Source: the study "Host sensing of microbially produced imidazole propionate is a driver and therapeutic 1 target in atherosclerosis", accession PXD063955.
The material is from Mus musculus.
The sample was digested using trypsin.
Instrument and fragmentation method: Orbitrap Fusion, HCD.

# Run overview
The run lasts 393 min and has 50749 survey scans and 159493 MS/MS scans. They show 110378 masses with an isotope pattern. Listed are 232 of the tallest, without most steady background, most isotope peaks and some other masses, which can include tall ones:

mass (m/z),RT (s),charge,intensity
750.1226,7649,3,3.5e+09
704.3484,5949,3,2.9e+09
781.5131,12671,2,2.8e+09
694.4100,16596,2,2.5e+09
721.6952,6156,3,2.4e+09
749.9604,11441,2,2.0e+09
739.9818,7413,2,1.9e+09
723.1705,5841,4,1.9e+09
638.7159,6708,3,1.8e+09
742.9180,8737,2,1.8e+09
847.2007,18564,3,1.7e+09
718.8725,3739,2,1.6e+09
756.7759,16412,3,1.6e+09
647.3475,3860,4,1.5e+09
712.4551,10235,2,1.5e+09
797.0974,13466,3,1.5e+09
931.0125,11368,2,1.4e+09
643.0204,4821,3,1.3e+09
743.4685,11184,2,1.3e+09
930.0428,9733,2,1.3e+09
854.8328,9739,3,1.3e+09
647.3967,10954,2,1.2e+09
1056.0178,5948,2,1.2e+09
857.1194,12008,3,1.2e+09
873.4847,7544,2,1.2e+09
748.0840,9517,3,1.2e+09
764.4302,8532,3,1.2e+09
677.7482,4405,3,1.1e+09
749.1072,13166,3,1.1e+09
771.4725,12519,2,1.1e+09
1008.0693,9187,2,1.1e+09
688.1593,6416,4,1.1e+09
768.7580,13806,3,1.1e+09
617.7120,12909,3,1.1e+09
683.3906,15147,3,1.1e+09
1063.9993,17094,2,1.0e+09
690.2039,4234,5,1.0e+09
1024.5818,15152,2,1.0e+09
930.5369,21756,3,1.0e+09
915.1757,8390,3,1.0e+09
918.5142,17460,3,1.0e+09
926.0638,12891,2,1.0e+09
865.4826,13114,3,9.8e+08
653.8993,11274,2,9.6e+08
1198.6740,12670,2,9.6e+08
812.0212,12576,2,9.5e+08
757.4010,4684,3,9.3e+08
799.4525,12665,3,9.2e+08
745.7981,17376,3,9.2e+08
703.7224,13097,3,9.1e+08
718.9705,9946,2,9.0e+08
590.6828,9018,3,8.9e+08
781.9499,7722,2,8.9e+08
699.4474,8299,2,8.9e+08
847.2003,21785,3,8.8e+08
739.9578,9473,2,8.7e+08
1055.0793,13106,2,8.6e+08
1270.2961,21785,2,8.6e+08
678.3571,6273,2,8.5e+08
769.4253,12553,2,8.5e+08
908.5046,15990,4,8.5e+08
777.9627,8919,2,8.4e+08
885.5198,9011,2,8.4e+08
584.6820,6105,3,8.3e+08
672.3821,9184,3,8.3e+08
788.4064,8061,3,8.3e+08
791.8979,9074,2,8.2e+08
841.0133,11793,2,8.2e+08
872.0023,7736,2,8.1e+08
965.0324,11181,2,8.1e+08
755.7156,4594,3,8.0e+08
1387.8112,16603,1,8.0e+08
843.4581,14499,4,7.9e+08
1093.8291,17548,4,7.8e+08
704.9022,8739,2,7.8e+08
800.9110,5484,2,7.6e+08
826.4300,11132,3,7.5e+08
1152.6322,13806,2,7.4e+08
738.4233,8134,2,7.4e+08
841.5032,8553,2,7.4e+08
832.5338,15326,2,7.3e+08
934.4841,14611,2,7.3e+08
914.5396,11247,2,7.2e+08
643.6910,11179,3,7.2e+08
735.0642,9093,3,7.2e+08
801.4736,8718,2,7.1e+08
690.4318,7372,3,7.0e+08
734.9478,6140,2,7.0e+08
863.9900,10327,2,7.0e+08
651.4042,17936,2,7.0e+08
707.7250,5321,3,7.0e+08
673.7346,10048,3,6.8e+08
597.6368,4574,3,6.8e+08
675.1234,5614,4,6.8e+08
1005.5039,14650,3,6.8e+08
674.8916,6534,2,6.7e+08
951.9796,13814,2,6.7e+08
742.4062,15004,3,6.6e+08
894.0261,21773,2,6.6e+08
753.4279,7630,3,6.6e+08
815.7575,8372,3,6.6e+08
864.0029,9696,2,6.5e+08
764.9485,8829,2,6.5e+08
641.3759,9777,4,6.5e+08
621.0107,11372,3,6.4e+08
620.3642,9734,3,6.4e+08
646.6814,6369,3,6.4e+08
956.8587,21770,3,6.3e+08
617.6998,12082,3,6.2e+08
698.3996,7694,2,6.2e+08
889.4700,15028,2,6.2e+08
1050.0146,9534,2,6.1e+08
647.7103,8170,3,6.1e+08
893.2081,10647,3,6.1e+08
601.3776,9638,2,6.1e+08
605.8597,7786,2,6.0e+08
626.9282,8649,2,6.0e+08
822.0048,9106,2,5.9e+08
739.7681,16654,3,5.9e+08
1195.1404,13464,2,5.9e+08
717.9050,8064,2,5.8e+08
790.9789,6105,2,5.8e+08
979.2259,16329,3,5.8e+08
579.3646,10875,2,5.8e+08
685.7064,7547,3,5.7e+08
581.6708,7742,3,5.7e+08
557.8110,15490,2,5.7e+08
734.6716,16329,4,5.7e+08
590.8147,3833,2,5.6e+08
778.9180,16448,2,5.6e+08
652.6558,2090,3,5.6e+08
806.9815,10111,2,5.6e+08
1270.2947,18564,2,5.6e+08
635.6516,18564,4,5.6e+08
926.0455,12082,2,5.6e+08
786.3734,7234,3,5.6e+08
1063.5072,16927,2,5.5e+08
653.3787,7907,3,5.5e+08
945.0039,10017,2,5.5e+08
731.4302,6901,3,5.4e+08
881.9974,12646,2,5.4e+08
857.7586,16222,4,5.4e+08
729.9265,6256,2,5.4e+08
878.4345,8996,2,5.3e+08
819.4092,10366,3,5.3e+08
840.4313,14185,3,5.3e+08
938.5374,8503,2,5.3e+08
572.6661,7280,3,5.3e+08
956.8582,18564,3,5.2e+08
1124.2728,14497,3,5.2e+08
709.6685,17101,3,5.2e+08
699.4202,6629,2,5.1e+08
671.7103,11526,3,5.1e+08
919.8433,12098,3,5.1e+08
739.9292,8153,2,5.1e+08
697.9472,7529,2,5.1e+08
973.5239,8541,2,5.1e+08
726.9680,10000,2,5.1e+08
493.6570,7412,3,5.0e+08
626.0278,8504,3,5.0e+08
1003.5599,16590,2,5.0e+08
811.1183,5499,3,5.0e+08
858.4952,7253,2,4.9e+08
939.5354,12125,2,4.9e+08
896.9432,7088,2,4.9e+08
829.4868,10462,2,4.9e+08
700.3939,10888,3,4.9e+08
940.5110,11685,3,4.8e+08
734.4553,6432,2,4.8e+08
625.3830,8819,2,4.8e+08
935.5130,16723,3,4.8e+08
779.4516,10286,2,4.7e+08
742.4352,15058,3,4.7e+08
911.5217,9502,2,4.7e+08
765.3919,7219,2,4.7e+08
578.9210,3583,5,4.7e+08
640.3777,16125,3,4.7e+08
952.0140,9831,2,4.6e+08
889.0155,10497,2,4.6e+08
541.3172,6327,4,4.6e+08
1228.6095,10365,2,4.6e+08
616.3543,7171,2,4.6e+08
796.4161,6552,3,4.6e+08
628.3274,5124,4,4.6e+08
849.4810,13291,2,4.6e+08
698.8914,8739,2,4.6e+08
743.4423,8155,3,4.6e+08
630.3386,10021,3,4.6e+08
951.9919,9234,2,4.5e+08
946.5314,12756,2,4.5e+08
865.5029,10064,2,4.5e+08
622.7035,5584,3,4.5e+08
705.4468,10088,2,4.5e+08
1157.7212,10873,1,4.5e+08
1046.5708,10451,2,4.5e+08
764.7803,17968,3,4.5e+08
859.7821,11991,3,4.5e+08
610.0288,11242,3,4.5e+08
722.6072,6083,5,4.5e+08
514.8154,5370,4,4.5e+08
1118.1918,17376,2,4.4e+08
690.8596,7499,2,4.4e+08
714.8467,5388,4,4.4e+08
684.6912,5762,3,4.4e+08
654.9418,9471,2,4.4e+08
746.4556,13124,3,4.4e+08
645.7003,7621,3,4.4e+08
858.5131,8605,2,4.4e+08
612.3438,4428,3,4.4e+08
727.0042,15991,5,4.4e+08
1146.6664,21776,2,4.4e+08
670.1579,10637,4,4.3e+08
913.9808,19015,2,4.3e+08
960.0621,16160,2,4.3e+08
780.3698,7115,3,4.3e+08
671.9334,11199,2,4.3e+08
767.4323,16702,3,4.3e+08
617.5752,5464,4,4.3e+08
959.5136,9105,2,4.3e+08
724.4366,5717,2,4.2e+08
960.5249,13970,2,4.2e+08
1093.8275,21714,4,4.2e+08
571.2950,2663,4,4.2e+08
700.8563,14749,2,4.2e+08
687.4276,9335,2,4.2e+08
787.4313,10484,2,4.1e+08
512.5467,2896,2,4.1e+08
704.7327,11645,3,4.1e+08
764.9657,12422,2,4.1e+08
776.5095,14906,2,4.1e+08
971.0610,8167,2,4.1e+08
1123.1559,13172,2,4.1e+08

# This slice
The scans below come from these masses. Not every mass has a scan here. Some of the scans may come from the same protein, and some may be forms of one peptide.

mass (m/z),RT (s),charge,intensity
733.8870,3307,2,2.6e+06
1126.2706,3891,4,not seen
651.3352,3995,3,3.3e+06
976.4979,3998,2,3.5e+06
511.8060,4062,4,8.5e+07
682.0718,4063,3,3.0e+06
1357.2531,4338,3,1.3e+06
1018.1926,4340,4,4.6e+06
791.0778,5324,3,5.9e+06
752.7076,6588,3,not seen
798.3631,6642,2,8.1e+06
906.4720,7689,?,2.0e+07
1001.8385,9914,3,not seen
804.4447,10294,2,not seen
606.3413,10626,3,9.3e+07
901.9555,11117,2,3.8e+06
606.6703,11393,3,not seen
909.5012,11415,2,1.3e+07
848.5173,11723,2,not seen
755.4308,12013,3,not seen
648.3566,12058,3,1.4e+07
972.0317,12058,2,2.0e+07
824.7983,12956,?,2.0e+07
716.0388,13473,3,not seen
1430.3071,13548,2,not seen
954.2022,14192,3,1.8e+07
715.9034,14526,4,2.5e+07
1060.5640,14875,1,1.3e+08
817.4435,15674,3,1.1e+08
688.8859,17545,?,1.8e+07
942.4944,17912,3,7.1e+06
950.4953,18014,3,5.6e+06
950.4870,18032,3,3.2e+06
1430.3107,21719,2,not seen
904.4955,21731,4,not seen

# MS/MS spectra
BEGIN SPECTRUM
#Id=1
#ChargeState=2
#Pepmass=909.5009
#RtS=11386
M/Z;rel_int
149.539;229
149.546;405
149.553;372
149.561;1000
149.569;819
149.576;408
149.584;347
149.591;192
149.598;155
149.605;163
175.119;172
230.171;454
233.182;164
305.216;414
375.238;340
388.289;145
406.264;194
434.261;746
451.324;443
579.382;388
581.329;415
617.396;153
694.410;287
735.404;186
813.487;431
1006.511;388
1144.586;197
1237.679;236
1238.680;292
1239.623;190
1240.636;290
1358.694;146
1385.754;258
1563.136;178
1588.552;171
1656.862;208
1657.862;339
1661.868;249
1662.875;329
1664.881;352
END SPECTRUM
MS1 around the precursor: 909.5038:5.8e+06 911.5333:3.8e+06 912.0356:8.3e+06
Sequence: (tmtpro)-EFPGFLEN(deam)QK(tmtpro)
Estimated confidence: very high
Protein: Protein S100-A10 (S100a10, P08207)
Peak labels: 305.216: cleaved tag, 406.264: a1, 434.261: b1, 451.324: y1, 579.382: y2, 581.329: b2, 694.410: y3, 735.404: b4, 1237.679: y8, 1238.680: y8 isotope, 1239.623: b8

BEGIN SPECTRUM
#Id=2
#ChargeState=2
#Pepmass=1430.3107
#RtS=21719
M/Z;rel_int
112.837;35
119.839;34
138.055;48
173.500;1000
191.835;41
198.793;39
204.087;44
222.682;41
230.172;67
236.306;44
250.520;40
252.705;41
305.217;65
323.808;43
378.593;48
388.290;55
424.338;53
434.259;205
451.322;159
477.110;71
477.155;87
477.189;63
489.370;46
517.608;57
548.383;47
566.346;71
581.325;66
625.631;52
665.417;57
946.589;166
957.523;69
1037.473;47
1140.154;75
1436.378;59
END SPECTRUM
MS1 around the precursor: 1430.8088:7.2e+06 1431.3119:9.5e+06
Compared with scan 1, this peptide measures about 1041.62 Da heavier. Shared peaks include that scan's b1, b2 and y1.
Sequence: (tmtpro)-EFPGFLENQK(tmtpro)DPLAVDK(tmtpro)
Estimated confidence: high
Protein: Protein S100-A10 (S100a10, P08207)
Peak labels: 305.217: cleaved tag, 434.259: b1, 451.322: y1, 566.346: y2, 581.325: b2, 665.417: y3, 946.589: y6, 957.523: b11 2+, 1140.154: y15 2+

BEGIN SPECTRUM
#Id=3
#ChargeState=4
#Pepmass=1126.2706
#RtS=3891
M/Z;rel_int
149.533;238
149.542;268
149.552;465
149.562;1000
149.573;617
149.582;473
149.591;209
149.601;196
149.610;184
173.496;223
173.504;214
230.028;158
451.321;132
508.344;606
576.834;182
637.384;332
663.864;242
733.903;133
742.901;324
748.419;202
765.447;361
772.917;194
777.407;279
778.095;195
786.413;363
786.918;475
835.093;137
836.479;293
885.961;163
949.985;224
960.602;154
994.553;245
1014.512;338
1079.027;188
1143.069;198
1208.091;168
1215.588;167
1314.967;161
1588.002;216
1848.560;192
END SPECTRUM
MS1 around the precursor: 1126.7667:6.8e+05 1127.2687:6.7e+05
Sequence: (tmtpro)-K(tmtpro)EGGGDSSASSPTEEEQEQGEMSAC(cam)SDEGTAQEGK(tmtpro)
Estimated confidence: high
Protein: MARCKS-related protein (Marcksl1, P28667)
Peak labels: 451.321: y1, 508.344: y2, 576.834: b6 2+, 637.384: y3, 663.864: b8 2+, 733.903: b10-H2O 2+, 742.901: b10 2+, 748.419: y4-NH3, 765.447: y4, 777.407: b11-H2O 2+, 786.413: b11 2+, 786.918: b11 2+ isotope, 836.479: y5, 949.985: b14 2+, 994.553: y7, 1014.512: b15 2+, 1079.027: b16 2+, 1143.069: b17 2+

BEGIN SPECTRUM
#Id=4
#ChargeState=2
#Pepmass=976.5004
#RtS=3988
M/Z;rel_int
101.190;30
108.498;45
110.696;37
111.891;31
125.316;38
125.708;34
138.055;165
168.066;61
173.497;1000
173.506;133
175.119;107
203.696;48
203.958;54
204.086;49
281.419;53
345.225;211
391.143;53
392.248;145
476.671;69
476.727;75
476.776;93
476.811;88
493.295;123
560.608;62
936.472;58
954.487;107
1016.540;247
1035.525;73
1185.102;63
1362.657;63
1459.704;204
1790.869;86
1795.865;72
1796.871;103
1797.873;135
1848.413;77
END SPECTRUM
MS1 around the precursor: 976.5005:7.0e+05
Sequence: (tmtpro)-STPSSGDVQVTEDAVR
Estimated confidence: high
Protein: General transcription factor IIF subunit 1 (Gtf2f1, Q3THK3)
Peak labels: 175.119: y1, 345.225: y3, 392.248: b1, 493.295: b2, 1016.540: y9, 1035.525: b8, 1362.657: y13, 1459.704: y14

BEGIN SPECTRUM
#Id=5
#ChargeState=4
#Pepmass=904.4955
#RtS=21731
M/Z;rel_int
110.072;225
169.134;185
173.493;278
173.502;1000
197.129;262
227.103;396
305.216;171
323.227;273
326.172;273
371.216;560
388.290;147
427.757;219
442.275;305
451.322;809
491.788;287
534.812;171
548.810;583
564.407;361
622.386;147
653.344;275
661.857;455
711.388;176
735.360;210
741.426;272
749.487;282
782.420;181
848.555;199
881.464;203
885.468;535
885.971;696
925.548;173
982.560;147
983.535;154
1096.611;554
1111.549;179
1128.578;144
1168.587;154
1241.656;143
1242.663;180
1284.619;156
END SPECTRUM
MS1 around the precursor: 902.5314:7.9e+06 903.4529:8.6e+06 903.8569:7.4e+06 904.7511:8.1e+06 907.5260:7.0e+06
Sequence: no confident match

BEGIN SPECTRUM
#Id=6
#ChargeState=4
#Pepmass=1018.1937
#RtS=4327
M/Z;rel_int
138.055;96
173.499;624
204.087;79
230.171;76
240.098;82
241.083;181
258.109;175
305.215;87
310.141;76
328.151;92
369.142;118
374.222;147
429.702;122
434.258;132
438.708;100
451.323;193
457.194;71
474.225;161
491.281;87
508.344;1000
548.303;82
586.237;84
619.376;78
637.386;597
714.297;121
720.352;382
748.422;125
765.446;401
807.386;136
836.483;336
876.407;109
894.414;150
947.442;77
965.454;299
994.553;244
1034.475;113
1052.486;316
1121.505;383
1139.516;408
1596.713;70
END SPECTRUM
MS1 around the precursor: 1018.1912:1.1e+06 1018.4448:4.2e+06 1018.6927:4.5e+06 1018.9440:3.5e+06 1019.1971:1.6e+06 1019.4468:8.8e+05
Relative to scan 3, the neutral mass is about 432.31 Da lighter. Shared peaks include scan 3's y1, y2, y3, y4, y5 and y7.
Sequence: (tmtpro)-EGGGDSSASSPTEEEQEQGEMSAC(cam)SDEGTAQEGK(tmtpro)
Estimated confidence: high
Protein: MARCKS-related protein (Marcksl1, P28667)
Peak labels: 240.098: internal EQ-H2O, 258.109: internal EQ, 305.215: cleaved tag, 310.141: internal PTE-H2O, 328.151: internal PTE, 374.222: y4-H2O 2+, 434.258: b1, 451.323: y1, 457.194: internal PTEE, 491.281: b2, 508.344: y2, 548.303: b3, 586.237: internal PTEEE, 619.376: y3-H2O, 637.386: y3, 714.297: internal PTEEEQ, 720.352: b5, 748.422: y4-NH3, 765.446: y4, 807.386: b6, 836.483: y5, 876.407: b7-H2O, 894.414: b7, 947.442: b8-H2O, 965.454: b8, 994.553: y7, 1034.475: b9-H2O, 1052.486: b9, 1121.505: b10-H2O, 1139.516: b10

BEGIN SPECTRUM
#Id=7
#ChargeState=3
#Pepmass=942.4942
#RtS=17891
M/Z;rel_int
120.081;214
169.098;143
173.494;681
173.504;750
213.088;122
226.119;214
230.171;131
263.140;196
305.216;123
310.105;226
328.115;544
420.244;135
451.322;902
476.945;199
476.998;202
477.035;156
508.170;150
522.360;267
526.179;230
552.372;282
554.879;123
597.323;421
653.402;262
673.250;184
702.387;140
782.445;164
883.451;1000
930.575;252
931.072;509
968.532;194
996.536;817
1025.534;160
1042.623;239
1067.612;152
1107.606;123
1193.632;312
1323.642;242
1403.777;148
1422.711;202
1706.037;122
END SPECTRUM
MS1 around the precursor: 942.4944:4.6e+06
Sequence: (tmtpro)-QSSFEIPDDVPLPAGWEMAK(tmtpro)
Estimated confidence: very high
Protein: Transcriptional coactivator YAP1 (Yap1, P46938)
Peak labels: 120.081: immonium F, 169.098: internal PA, 213.088: internal PD, 226.119: internal PAG, 305.216: cleaved tag, 328.115: internal PDD, 451.322: y1, 522.360: y2, 597.323: y8 2+, 653.402: y3, 702.387: y10 2+, 782.445: y4, 883.451: b5, 968.532: y5, 996.536: b6, 1025.534: y6, 1193.632: y8, 1323.642: b9, 1403.777: y10, 1422.711: b10

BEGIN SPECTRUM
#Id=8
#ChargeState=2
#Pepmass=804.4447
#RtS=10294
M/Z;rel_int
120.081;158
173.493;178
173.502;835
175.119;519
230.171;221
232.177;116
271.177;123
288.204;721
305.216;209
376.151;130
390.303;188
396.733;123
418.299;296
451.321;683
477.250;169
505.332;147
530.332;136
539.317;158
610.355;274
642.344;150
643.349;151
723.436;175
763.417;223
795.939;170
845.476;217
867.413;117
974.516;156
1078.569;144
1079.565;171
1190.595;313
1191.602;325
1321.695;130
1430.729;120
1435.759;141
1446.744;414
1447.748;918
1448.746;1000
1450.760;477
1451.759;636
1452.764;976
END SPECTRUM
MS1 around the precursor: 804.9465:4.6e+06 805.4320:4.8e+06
Sequence: (tmtpro)-LSEEVSELELR
Estimated confidence: very high
Protein: Caspase-8 (Casp8, O89110)
Peak labels: 175.119: y1, 271.177: y2-NH3, 288.204: y2, 305.216: cleaved tag, 390.303: a1, 418.299: b1, 505.332: b2, 530.332: y4, 642.344: y5-NH3, 763.417: b4, 795.939: parent-NH3 2+, 845.476: y7, 974.516: y8, 1078.569: b7, 1079.565: b7 isotope, 1190.595: y10, 1191.602: y10 isotope

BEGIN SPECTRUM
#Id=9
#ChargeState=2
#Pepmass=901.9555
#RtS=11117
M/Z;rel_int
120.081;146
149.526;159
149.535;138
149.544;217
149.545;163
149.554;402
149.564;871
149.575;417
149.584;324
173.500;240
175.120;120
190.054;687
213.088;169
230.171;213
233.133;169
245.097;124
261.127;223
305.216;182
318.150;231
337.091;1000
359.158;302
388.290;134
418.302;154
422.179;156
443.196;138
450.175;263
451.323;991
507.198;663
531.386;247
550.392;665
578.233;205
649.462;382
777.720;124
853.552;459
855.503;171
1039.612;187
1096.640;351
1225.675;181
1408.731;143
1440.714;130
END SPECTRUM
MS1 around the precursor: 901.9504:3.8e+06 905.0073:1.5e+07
Sequence: (ac)-M(ox)M(ox)LGAEGGEGFVVK(tmtpro)
Estimated confidence: very high
Protein: Heterogeneous nuclear ribonucleoprotein H (Hnrnph1, O35737)
Peak labels: 120.081: immonium F, 190.054: b1, 233.133: internal M(ox)L-CO, 261.127: internal M(ox)L, 305.216: cleaved tag, 318.150: internal M(ox)LG, 337.091: b2, 422.179: a3, 443.196: b4-CH4SO, 450.175: b3, 451.323: y1, 507.198: b4, 550.392: y2, 578.233: b5, 649.462: y3, 853.552: y5, 1039.612: y7, 1096.640: y8, 1225.675: y9

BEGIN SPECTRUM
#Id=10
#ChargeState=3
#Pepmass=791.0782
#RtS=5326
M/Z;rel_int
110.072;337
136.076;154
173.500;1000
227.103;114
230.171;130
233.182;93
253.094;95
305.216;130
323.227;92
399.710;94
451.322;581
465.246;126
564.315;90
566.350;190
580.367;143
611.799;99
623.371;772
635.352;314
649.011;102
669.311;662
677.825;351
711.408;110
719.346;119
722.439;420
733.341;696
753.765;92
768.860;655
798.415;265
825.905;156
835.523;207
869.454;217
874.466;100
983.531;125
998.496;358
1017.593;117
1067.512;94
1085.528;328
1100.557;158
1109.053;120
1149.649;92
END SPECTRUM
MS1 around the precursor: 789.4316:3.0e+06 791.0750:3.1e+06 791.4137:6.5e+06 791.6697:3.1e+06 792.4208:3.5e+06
Sequence: (tmtpro)-C(cam)VAYAESHDQALVGDK(tmtpro)
Estimated confidence: very high
Protein: 1,4-alpha-glucan-branching enzyme (Gbe1, Q9D6Y9)
Peak labels: 110.072: immonium H, 136.076: immonium Y, 253.094: internal HD, 305.216: cleaved tag, 451.322: y1, 465.246: b1, 564.315: b2, 566.350: y2, 611.799: b8 2+, 623.371: y3, 635.352: b3, 669.311: b9 2+, 722.439: y4, 733.341: b10 2+, 768.860: b11 2+, 798.415: b4, 835.523: y5, 869.454: b5, 998.496: b6, 1017.593: y7-NH3, 1067.512: b7-H2O, 1085.528: b7, 1149.649: y8

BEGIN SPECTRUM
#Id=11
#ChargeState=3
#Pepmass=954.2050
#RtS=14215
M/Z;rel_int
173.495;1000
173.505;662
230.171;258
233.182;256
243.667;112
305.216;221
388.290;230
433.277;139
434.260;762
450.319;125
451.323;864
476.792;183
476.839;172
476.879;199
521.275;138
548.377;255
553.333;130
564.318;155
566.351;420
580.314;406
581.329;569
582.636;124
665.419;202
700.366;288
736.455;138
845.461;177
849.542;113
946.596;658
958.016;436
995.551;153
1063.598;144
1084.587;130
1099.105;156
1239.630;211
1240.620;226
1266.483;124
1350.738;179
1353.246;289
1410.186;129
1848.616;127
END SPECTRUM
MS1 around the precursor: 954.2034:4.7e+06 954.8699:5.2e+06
Compared with scan 2, this peptide measures about 0.99 Da heavier. The peaks in common include that scan's b1, b2, y1, y2, y3 and y6. Shifted by that mass, divided by the ion's charge: scan 2's b11 2+ to 958.016.
Sequence: (tmtpro)-EFPGFLEN(deam)QK(tmtpro)DPLAVDK(tmtpro)
Estimated confidence: high
Not ruled out: (tmtpro)-EFPGFLENQ(deam)K(tmtpro)DPLAVDK(tmtpro) (very low)
The peaks do not settle the modification site.
Protein: Protein S100-A10 (S100a10, P08207)
Peak labels (first sequence): 305.216: cleaved tag, 434.260: b1, 451.323: y1, 553.333: a2, 566.351: y2, 581.329: b2, 665.419: y3, 736.455: y4, 849.542: y5, 946.596: y6, 958.016: b11 2+, 995.551: b6, 1239.630: b8

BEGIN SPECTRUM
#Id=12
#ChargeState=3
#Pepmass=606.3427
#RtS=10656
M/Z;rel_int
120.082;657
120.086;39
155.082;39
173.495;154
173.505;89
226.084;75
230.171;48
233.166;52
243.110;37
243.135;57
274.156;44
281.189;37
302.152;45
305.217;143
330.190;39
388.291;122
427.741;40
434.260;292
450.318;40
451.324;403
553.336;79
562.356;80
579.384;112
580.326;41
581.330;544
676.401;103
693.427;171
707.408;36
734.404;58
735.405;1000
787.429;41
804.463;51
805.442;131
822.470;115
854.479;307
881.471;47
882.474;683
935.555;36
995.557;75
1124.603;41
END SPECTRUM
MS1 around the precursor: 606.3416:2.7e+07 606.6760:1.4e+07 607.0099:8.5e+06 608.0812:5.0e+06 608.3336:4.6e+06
Relative to scan 1, the neutral mass is about 0.98 Da lighter. Recurring here: that scan's b1, b2, b4, y1 and y2. Shifted by that mass: scan 1's y3 to 693.427.
Sequence: (tmtpro)-EFPGFLENQK(tmtpro)
Estimated confidence: very high
Protein: Protein S100-A10 (S100a10, P08207)
Peak labels: 120.082: immonium F, 155.082: internal PG, 243.110: internal NQ, 243.135: internal LE, 302.152: internal FPG, 305.217: cleaved tag, 434.260: b1, 451.324: y1, 553.336: a2, 562.356: y2-NH3, 579.384: y2, 581.330: b2, 676.401: y3-NH3, 693.427: y3, 707.408: a4, 735.405: b4, 804.463: y4-H2O, 805.442: y4-NH3, 822.470: y4, 854.479: a5, 882.474: b5, 935.555: y5, 995.557: b6, 1124.603: b7

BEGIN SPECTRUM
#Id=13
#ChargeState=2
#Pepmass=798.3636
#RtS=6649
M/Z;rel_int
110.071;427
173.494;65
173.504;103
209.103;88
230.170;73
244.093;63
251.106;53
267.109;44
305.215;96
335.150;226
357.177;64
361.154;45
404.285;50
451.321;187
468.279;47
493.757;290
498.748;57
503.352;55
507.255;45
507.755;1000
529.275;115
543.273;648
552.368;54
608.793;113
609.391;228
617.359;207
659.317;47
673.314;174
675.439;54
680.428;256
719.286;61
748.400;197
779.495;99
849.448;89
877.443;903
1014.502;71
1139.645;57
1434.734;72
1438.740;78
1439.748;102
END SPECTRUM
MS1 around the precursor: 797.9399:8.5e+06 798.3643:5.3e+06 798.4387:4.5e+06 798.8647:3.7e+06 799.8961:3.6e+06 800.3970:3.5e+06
Sequence: (tmtpro)-PSQMEHAMETM
Estimated confidence: very high
Protein: Protein S100-A10 (S100a10, P08207)
Peak labels: 110.071: immonium H, 209.103: internal HA, 251.106: y2, 267.109: internal EH, 305.215: cleaved tag, 498.748: b6-H2O 2+, 507.755: b6 2+, 543.273: b7 2+, 608.793: b8 2+, 617.359: b3, 673.314: b9 2+, 719.286: y6, 748.400: b4, 849.448: a5, 877.443: b5, 1014.502: b6

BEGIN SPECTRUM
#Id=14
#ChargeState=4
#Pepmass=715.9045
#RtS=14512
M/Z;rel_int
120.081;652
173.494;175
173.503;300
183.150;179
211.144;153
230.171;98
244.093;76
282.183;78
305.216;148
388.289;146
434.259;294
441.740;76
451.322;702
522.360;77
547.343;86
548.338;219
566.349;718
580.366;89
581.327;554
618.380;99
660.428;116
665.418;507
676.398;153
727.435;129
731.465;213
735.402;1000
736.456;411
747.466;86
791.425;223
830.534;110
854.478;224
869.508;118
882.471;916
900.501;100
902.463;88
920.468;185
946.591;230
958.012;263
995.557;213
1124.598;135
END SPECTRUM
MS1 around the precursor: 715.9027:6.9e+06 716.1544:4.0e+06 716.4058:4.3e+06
Sequence: (tmtpro)-EFPGFLENQ(deam)K(tmtpro)DPLAVDK(tmtpro)
Estimated confidence: low
Not ruled out: (tmtpro)-EFPGFLEN(deam)QK(tmtpro)DPLAVDK(tmtpro) (low)
The peaks do not settle the modification site.
Protein: Protein S100-A10 (S100a10, P08207)
Peak labels (first sequence): 120.081: immonium F, 183.150: internal PL-CO, 211.144: internal PL, 244.093: internal EN, 282.183: internal PLA, 305.216: cleaved tag, 434.259: b1, 451.322: y1, 548.338: y2-H2O, 566.349: y2, 581.327: b2, 665.418: y3, 676.398: internal NQ(deam)K(tmtpro), 735.402: b4, 736.456: y4, 747.466: y8 2+, 791.425: internal NQ(deam)K(tmtpro)D, 854.478: a5, 882.471: b5, 900.501: b10 2+, 946.591: y6, 958.012: b11 2+, 995.557: b6, 1124.598: b7

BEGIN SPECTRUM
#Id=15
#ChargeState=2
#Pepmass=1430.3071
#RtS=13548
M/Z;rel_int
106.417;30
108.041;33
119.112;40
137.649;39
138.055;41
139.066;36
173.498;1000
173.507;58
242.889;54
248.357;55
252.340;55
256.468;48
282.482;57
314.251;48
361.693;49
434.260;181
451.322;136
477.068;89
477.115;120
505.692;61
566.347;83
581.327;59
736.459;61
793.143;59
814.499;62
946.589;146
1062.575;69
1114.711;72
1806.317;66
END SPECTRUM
Same precursor as scan 2, but 136 min earlier. Shared peaks include that scan's b1, b2, y1, y2 and y6.
Sequence: (tmtpro)-EFPGFLENQK(tmtpro)DPLAVDK(tmtpro)
Estimated confidence: high
Protein: Protein S100-A10 (S100a10, P08207)
Peak labels: 434.260: b1, 451.322: y1, 566.347: y2, 581.327: b2, 736.459: y4, 946.589: y6, 1062.575: b13 2+

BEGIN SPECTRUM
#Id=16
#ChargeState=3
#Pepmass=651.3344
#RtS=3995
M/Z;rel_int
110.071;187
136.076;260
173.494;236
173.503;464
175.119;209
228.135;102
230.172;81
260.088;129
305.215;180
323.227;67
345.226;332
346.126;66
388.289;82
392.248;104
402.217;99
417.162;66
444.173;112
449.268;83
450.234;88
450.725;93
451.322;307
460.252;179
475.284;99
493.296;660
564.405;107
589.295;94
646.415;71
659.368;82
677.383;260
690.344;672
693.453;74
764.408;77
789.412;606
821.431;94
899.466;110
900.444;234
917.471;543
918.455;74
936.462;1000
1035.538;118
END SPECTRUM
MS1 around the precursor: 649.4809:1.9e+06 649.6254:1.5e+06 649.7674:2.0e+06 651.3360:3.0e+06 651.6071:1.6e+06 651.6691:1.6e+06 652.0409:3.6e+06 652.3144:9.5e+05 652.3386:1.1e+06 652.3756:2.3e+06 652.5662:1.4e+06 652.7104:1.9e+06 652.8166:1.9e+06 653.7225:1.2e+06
Same neutral mass as scan 4, at another charge and at about the same time. Shared peaks include that scan's b1, b2, b8, y1 and y3.
Sequence: (tmtpro)-STPSSGDVQVTEDAVR
Estimated confidence: very high
Protein: General transcription factor IIF subunit 1 (Gtf2f1, Q3THK3)
Peak labels: 175.119: y1, 228.135: internal VQ, 260.088: internal SGD, 305.215: cleaved tag, 345.226: y3, 346.126: internal TED, 392.248: b1, 417.162: internal TEDA, 444.173: internal PSSGD, 450.234: y8-H2O 2+, 450.725: y8-NH3 2+, 460.252: y4, 475.284: b2-H2O, 493.296: b2, 589.295: y5, 659.368: b4-H2O, 677.383: b4, 690.344: y6, 764.408: b5, 789.412: y7, 821.431: b6, 899.466: y8-H2O, 900.444: y8-NH3, 917.471: y8, 918.455: b7-H2O, 936.462: b7, 1035.538: b8

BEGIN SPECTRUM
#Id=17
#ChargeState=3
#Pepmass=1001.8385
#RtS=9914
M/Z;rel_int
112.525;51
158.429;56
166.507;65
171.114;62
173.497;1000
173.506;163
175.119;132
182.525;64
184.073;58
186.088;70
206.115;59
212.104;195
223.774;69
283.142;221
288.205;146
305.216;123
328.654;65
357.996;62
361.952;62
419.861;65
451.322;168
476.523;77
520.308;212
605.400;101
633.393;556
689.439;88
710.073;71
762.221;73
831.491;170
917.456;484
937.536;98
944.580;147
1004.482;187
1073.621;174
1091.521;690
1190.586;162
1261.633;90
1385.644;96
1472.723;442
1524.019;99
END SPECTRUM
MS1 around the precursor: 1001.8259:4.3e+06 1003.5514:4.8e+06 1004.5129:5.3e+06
Sequence: (tmtpro)-SQLPTLEQDGGTPNAVSSPGMSQELR
Estimated confidence: very high
Protein: Transcriptional coactivator YAP1 (Yap1, P46938)
Peak labels: 171.114: internal AV, 175.119: y1, 186.088: internal NA, 212.104: internal PN, 283.142: internal PNA, 288.205: y2, 305.216: cleaved tag, 520.308: b2, 605.400: a3, 633.393: b3, 831.491: b5, 917.456: y8, 944.580: b6, 1004.482: y9, 1073.621: b7, 1091.521: y10, 1190.586: y11, 1261.633: y12, 1472.723: y14

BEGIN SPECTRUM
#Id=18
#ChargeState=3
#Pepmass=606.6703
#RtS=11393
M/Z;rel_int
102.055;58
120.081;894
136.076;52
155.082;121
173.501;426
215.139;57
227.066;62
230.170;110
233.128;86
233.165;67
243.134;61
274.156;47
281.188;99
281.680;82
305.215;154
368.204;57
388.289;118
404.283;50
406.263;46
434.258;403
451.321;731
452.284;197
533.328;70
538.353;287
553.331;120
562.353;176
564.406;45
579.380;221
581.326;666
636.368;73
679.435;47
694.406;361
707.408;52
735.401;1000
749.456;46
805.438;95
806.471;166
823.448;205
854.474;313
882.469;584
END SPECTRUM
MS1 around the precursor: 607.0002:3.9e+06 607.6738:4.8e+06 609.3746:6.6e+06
Same neutral mass as scan 1, at another charge and at about the same time. Recurring here: that scan's b1, b2, b4, y1, y2 and y3.
Sequence: (tmtpro)-EFPGFLEN(deam)QK(tmtpro)
Estimated confidence: very high
Protein: Protein S100-A10 (S100a10, P08207)
Peak labels: 102.055: immonium E, 120.081: immonium F, 155.082: internal PG, 215.139: internal LE-CO, 243.134: internal LE, 281.680: y2-NH3 2+, 305.215: cleaved tag, 406.263: a1, 434.258: b1, 451.321: y1, 553.331: a2, 562.353: y2-NH3, 579.380: y2, 581.326: b2, 694.406: y3, 707.408: a4, 735.401: b4, 805.438: y4-H2O, 823.448: y4, 854.474: a5, 882.469: b5

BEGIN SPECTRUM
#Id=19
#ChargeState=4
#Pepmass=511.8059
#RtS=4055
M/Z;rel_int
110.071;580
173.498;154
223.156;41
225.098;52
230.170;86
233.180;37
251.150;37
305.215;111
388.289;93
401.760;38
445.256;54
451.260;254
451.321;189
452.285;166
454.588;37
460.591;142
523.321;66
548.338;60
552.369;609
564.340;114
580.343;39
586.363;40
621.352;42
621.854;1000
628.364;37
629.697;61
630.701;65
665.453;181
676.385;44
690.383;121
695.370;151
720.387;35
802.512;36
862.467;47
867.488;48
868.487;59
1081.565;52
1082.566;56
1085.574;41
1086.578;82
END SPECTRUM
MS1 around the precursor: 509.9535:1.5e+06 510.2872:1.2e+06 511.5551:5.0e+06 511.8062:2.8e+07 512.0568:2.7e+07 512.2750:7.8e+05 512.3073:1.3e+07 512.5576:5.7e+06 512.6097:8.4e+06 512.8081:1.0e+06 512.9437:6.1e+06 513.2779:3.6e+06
Sequence: (tmtpro)-FAGDK(tmtpro)DHLTK(tmtpro)
Estimated confidence: very high
Protein: Protein S100-A10 (S100a10, P08207)
Peak labels: 110.071: immonium H, 223.156: internal HL-CO, 251.150: internal HL, 305.215: cleaved tag, 401.760: y4 2+, 451.321: y1, 452.285: b1, 460.591: b7 3+, 523.321: b2, 548.338: internal DK(tmtpro), 552.369: y2, 564.340: b5 2+, 580.343: b3, 621.854: b6 2+, 665.453: y3, 690.383: b7 2+, 695.370: b4, 720.387: internal GDK(tmtpro)D, 802.512: y4

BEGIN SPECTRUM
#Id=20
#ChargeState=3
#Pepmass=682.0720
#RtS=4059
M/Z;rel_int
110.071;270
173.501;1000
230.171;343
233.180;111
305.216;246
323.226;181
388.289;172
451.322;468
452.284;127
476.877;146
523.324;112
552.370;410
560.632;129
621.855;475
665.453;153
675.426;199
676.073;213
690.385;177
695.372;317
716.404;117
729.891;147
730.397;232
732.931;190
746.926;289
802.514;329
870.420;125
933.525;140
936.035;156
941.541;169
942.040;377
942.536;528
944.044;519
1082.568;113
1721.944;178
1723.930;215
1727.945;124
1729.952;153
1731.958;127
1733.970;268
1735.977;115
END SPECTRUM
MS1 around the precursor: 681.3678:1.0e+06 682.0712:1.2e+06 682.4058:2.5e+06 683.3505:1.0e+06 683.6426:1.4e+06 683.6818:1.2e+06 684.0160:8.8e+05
Same neutral mass as scan 19, in a different charge state and at about the same time. Recurring here: that scan's b2, b4, b6 2+, b7 2+, y1, y2, y3 and y4.
Sequence: (tmtpro)-FAGDK(tmtpro)DHLTK(tmtpro)
Estimated confidence: very high
Protein: Protein S100-A10 (S100a10, P08207)
Peak labels: 110.071: immonium H, 305.216: cleaved tag, 451.322: y1, 452.284: b1, 523.324: b2, 552.370: y2, 621.855: b6 2+, 665.453: y3, 675.426: y6 2+, 676.073: parent-H2O 3+, 690.385: b7 2+, 695.372: b4, 746.926: b8 2+, 802.514: y4

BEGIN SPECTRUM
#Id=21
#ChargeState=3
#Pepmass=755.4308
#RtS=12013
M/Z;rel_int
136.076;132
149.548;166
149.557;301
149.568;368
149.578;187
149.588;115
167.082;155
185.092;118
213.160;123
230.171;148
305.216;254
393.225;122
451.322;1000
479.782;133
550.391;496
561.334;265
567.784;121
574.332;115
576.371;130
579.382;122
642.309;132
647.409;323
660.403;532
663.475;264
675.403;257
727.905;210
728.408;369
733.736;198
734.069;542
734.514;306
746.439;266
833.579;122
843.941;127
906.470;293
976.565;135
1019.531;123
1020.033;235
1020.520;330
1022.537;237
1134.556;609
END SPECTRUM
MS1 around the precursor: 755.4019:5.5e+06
Sequence: (tmtpro)-QIEAC(cam)GGNPSLVALVK(tmtpro)
Estimated confidence: high
Protein: Geranylgeranyl pyrophosphate synthase (Ggps1, Q9WTN0)
Peak labels: 167.082: internal PS-H2O, 185.092: internal PS, 213.160: internal LV, 305.216: cleaved tag, 451.322: y1, 550.391: y2, 647.409: a3, 663.475: y3, 675.403: b3, 734.514: y4, 746.439: b4, 833.579: y5, 906.470: b5, 1020.520: b7, 1134.556: b8

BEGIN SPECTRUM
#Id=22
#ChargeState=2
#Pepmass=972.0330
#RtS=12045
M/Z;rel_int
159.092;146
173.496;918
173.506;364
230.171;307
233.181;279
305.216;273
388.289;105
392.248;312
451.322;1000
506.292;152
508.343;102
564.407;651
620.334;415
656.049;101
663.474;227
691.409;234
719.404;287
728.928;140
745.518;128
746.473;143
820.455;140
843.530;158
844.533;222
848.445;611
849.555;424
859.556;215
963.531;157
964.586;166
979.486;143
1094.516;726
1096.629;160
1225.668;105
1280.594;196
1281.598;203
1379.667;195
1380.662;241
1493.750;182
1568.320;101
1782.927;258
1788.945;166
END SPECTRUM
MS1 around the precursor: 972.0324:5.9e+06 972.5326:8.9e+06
Sequence: (tmtpro)-SNNVEMDWVLK(tmtpro)
Estimated confidence: very high
Protein: Heterogeneous nuclear ribonucleoprotein H (Hnrnph1, O35737)
Peak labels: 159.092: immonium W, 305.216: cleaved tag, 392.248: b1, 451.322: y1, 506.292: b2, 564.407: y2, 620.334: b3, 663.474: y3, 691.409: a4, 719.404: b4, 820.455: a5, 848.445: b5, 849.555: y4, 963.531: parent-NH3 2+, 964.586: y5, 979.486: b6, 1094.516: b7, 1280.594: b8, 1281.598: b8 isotope, 1379.667: b9, 1380.662: b9 isotope

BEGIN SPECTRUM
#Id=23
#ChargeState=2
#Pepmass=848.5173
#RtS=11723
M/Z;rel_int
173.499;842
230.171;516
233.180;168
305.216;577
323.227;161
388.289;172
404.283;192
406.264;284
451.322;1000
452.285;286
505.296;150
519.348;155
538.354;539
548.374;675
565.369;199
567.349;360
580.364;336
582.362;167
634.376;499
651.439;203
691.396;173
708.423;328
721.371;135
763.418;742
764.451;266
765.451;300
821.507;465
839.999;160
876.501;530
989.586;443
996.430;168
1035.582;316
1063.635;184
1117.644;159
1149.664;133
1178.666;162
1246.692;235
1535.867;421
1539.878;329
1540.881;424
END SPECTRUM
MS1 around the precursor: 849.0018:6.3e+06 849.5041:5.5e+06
Sequence: (tmtpro)-FLLNNEIPK(tmtpro)
Estimated confidence: moderate
Protein: Caspase-8 (Casp8, O89110), if the peptide is right
Peak labels: 305.216: cleaved tag, 451.322: y1, 452.285: b1, 548.374: y2, 565.369: b2, 1035.582: b6
Another precursor seems to contribute: (tmtpro)-TLDEILQEK(tmtpro) [z=2] - 519.348: b2, 580.364: y2, 634.376: b3, 708.423: y3, 763.418: b4, 821.507: y4, 876.501: b5, 989.586: b6, 1063.635: y6, 1117.644: b7, 1178.666: y7, 1246.692: b8

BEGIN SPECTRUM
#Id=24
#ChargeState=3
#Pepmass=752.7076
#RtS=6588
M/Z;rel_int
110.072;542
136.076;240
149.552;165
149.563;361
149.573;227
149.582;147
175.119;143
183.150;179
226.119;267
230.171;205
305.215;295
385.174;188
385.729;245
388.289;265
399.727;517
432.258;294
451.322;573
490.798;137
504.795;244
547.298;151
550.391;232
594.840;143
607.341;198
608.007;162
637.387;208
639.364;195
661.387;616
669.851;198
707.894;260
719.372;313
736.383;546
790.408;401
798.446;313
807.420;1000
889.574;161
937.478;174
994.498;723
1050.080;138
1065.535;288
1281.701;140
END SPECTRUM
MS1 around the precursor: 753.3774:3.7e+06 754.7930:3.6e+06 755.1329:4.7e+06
Sequence: (tmtpro)-SSQEAPSAEAGFATADLSGR
Estimated confidence: very high
Protein: Coordinator of PRMT5 and differentiation stimulator (Coprs, Q9CQ13)
Peak labels: 175.119: y1, 305.215: cleaved tag, 385.174: internal EAPS, 432.258: y4, 607.341: b3, 719.372: y7, 736.383: b4, 790.408: y8, 807.420: b5, 937.478: y9, 994.498: y10, 1065.535: y11

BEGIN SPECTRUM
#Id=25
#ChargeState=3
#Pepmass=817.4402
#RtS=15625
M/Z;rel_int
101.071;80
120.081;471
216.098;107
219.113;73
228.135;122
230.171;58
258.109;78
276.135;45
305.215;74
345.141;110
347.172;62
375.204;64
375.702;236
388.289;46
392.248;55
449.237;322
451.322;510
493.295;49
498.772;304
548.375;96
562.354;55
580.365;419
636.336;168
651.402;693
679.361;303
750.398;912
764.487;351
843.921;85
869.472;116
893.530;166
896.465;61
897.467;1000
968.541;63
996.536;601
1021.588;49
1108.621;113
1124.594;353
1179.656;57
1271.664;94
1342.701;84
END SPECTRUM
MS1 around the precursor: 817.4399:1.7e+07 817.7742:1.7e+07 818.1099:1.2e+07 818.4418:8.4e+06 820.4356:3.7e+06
Sequence: (tmtpro)-STGEAFVQFASQEIAEK(tmtpro)
Estimated confidence: very high
Protein: Heterogeneous nuclear ribonucleoprotein H (Hnrnph1, O35737) (or a close relative)
Peak labels: 101.071: immonium Q, 120.081: immonium F, 216.098: internal SQ, 219.113: internal AF, 228.135: internal VQ, 258.109: internal QE, 276.135: internal QF, 305.215: cleaved tag, 345.141: internal SQE, 347.172: internal QFA, 375.204: internal FVQ, 392.248: b1, 451.322: y1, 493.295: b2, 562.354: y2-H2O, 580.365: y2, 651.402: y3, 679.361: b4, 750.398: b5, 764.487: y4, 869.472: a6, 893.530: y5, 897.467: b6, 968.541: a7, 996.536: b7, 1021.588: y6, 1108.621: y7, 1124.594: b8, 1179.656: y8, 1271.664: b9, 1342.701: b10

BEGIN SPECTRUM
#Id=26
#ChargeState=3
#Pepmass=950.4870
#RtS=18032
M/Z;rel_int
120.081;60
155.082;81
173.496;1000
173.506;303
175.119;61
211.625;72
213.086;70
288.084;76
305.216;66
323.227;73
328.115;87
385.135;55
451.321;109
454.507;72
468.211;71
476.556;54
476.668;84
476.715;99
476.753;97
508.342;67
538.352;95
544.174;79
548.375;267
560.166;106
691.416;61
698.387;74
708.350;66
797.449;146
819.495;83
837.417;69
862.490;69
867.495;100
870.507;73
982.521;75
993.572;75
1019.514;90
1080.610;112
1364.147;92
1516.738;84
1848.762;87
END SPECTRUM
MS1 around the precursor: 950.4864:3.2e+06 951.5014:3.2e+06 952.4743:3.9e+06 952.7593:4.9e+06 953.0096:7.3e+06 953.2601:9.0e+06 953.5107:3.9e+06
Sequence: (tmtpro)-SFFGFEGPDDLPGVSPVVC(cam)SK(tmtpro)
Estimated confidence: high
Protein: Sororin (Cdca5, Q9CPY3)
Peak labels: 120.081: immonium F, 305.216: cleaved tag, 451.321: y1, 538.352: y2, 698.387: y3, 797.449: y4, 993.572: y6, 1019.514: b6, 1080.610: y7, 1516.738: b11

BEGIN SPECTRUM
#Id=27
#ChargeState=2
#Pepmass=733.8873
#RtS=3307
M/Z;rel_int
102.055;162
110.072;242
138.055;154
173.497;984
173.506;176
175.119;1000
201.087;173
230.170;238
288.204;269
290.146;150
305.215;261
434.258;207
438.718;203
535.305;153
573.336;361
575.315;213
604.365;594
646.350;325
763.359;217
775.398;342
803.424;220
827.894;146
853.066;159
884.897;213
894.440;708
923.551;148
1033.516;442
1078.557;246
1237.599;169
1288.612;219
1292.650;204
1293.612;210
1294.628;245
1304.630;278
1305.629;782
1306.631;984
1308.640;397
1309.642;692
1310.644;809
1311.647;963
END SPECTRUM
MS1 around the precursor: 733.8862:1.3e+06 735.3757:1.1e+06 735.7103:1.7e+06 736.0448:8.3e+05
Sequence: (tmtpro)-ETETELAVDR
Estimated confidence: very high
Protein: Coordinator of PRMT5 and differentiation stimulator (Coprs, Q9CQ13)
Peak labels: 102.055: immonium E, 175.119: y1, 290.146: y2, 305.215: cleaved tag, 434.258: b1, 535.305: b2, 573.336: y5, 803.424: y7, 894.440: b5, 1033.516: y9, 1078.557: b7, 1292.650: b9

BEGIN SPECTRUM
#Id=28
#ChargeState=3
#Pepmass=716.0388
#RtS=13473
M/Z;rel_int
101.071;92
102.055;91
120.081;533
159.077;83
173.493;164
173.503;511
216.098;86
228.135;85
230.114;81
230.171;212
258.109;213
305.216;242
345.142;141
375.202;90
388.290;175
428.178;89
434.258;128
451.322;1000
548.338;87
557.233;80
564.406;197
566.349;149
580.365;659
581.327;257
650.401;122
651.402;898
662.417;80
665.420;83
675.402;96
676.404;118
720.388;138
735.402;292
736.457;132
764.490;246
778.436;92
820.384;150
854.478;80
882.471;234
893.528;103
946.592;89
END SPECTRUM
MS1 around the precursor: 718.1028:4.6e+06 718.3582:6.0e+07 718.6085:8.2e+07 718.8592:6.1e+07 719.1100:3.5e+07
Compared with scan 25, this peptide measures about 304.20 Da lighter. Recurring here: scan 25's y1, y2, y3, y4 and y5. Moved by the same mass: scan 25's b8 to 820.384.
Sequence: STGEAFVQFASQEIAEK(tmtpro)
Estimated confidence: high
Protein: Heterogeneous nuclear ribonucleoprotein H (Hnrnph1, O35737) (or a close relative)
Peak labels: 101.071: immonium Q, 102.055: immonium E, 120.081: immonium F, 159.077: internal TG, 216.098: internal SQ, 228.135: internal VQ, 230.114: internal QE-CO, 258.109: internal QE, 305.216: cleaved tag, 345.142: internal SQE, 375.202: internal FVQ, 428.178: b5-H2O, 451.322: y1, 580.365: y2, 581.327: y8-H2O 2+, 651.402: y3, 764.490: y4, 820.384: b8, 893.528: y5

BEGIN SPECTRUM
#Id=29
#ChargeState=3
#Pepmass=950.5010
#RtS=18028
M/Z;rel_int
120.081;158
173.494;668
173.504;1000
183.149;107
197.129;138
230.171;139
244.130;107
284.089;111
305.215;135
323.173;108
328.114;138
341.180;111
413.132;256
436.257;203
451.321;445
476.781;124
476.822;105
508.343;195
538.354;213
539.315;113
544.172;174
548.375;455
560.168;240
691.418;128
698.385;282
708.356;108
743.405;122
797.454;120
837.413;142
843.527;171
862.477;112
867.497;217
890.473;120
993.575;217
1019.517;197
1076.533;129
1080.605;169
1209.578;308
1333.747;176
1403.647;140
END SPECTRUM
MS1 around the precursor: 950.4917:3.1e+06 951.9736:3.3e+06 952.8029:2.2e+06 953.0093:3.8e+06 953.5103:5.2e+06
The same precursor as scan 26 and at about the same time. Recurring here: that scan's b6, y1, y2, y3, y4, y6 and y7.
Sequence: (tmtpro)-SFFGFEGPDDLPGVSPVVC(cam)SK(tmtpro)
Estimated confidence: high
Protein: Sororin (Cdca5, Q9CPY3)
Peak labels: 120.081: immonium F, 244.130: internal GVS, 305.215: cleaved tag, 328.114: internal PDD, 341.180: y3-NH3 2+, 451.321: y1, 538.354: y2, 539.315: b2, 698.385: y3, 743.405: b4, 797.454: y4, 862.477: a5, 890.473: b5, 993.575: y6, 1019.517: b6, 1076.533: b7, 1080.605: y7, 1333.747: y10, 1403.647: b10

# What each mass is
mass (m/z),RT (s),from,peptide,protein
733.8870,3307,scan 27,(tmtpro)-ETETELAVDR,Coprs
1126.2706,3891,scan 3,(tmtpro)-K(tmtpro)EGGGDSSASSPTEEEQEQGEMSAC(cam)SDEGTAQEGK(tmtpro),Marcksl1
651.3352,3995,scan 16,(tmtpro)-STPSSGDVQVTEDAVR,Gtf2f1
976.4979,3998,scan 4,(tmtpro)-STPSSGDVQVTEDAVR,Gtf2f1
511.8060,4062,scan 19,(tmtpro)-FAGDK(tmtpro)DHLTK(tmtpro),S100a10
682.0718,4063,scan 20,(tmtpro)-FAGDK(tmtpro)DHLTK(tmtpro),S100a10
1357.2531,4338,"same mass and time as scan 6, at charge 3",(tmtpro)-EGGGDSSASSPTEEEQEQGEMSAC(cam)SDEGTAQEGK(tmtpro),Marcksl1
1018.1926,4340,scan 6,(tmtpro)-EGGGDSSASSPTEEEQEQGEMSAC(cam)SDEGTAQEGK(tmtpro),Marcksl1
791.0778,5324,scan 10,(tmtpro)-C(cam)VAYAESHDQALVGDK(tmtpro),Gbe1
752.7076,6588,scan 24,(tmtpro)-SSQEAPSAEAGFATADLSGR,Coprs
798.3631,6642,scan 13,(tmtpro)-PSQMEHAMETM,S100a10
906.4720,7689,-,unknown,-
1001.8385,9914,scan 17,(tmtpro)-SQLPTLEQDGGTPNAVSSPGMSQELR,Yap1
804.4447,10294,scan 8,(tmtpro)-LSEEVSELELR,Casp8
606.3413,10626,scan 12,(tmtpro)-EFPGFLENQK(tmtpro),S100a10
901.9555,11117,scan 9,(ac)-M(ox)M(ox)LGAEGGEGFVVK(tmtpro),Hnrnph1
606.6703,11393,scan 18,(tmtpro)-EFPGFLEN(deam)QK(tmtpro),S100a10
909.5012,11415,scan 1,(tmtpro)-EFPGFLEN(deam)QK(tmtpro),S100a10
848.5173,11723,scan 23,(tmtpro)-FLLNNEIPK(tmtpro) (uncertain),"Casp8, if the peptide is right"
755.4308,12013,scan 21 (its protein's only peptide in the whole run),(tmtpro)-QIEAC(cam)GGNPSLVALVK(tmtpro),Ggps1 (rests on one peptide)
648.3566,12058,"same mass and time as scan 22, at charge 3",(tmtpro)-SNNVEMDWVLK(tmtpro),Hnrnph1
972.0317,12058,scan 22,(tmtpro)-SNNVEMDWVLK(tmtpro),Hnrnph1
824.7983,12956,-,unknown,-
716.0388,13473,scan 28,STGEAFVQFASQEIAEK(tmtpro),Hnrnph1 (or a close relative)
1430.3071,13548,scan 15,(tmtpro)-EFPGFLENQK(tmtpro)DPLAVDK(tmtpro),S100a10
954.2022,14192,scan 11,(tmtpro)-EFPGFLEN(deam)QK(tmtpro)DPLAVDK(tmtpro) (site uncertain),S100a10
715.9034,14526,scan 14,(tmtpro)-EFPGFLENQ(deam)K(tmtpro)DPLAVDK(tmtpro) (site uncertain),S100a10
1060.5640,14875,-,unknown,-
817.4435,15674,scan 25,(tmtpro)-STGEAFVQFASQEIAEK(tmtpro),Hnrnph1 (or a close relative)
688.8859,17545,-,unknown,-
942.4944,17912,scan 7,(tmtpro)-QSSFEIPDDVPLPAGWEMAK(tmtpro),Yap1
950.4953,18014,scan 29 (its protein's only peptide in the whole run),(tmtpro)-SFFGFEGPDDLPGVSPVVC(cam)SK(tmtpro),Cdca5 (rests on one peptide)
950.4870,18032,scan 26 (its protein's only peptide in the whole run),(tmtpro)-SFFGFEGPDDLPGVSPVVC(cam)SK(tmtpro),Cdca5 (rests on one peptide)
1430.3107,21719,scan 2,(tmtpro)-EFPGFLENQK(tmtpro)DPLAVDK(tmtpro),S100a10
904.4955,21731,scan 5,unknown,-

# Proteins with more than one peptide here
- Scans 1, 2, 11, 12, 13, 14, 15, 18, 19 and 20: 4 peptides of Protein S100-A10 (S100a10, P08207). These scans cover residues 2-12, 19-28 and 38-54 of its 97 residues.
- Scans 3 and 6: 2 peptides of MARCKS-related protein (Marcksl1, P28667). These scans cover residues 110-144 of its 200 residues.
- Scans 7 and 17: 2 peptides of Transcriptional coactivator YAP1 (Yap1, P46938). These scans cover residues 147-166 and 335-360 of its 488 residues.
- Scans 9, 22, 25 and 28: 3 peptides of Heterogeneous nuclear ribonucleoprotein H (Hnrnph1, O35737). These scans cover residues 1-14, 88-98 and 151-167 of its 449 residues. 1 of the peptides could also come from a close relative.
- Scans 24 and 27: 2 peptides of Coordinator of PRMT5 and differentiation stimulator (Coprs, Q9CQ13). These scans cover residues 15-44 of its 173 residues.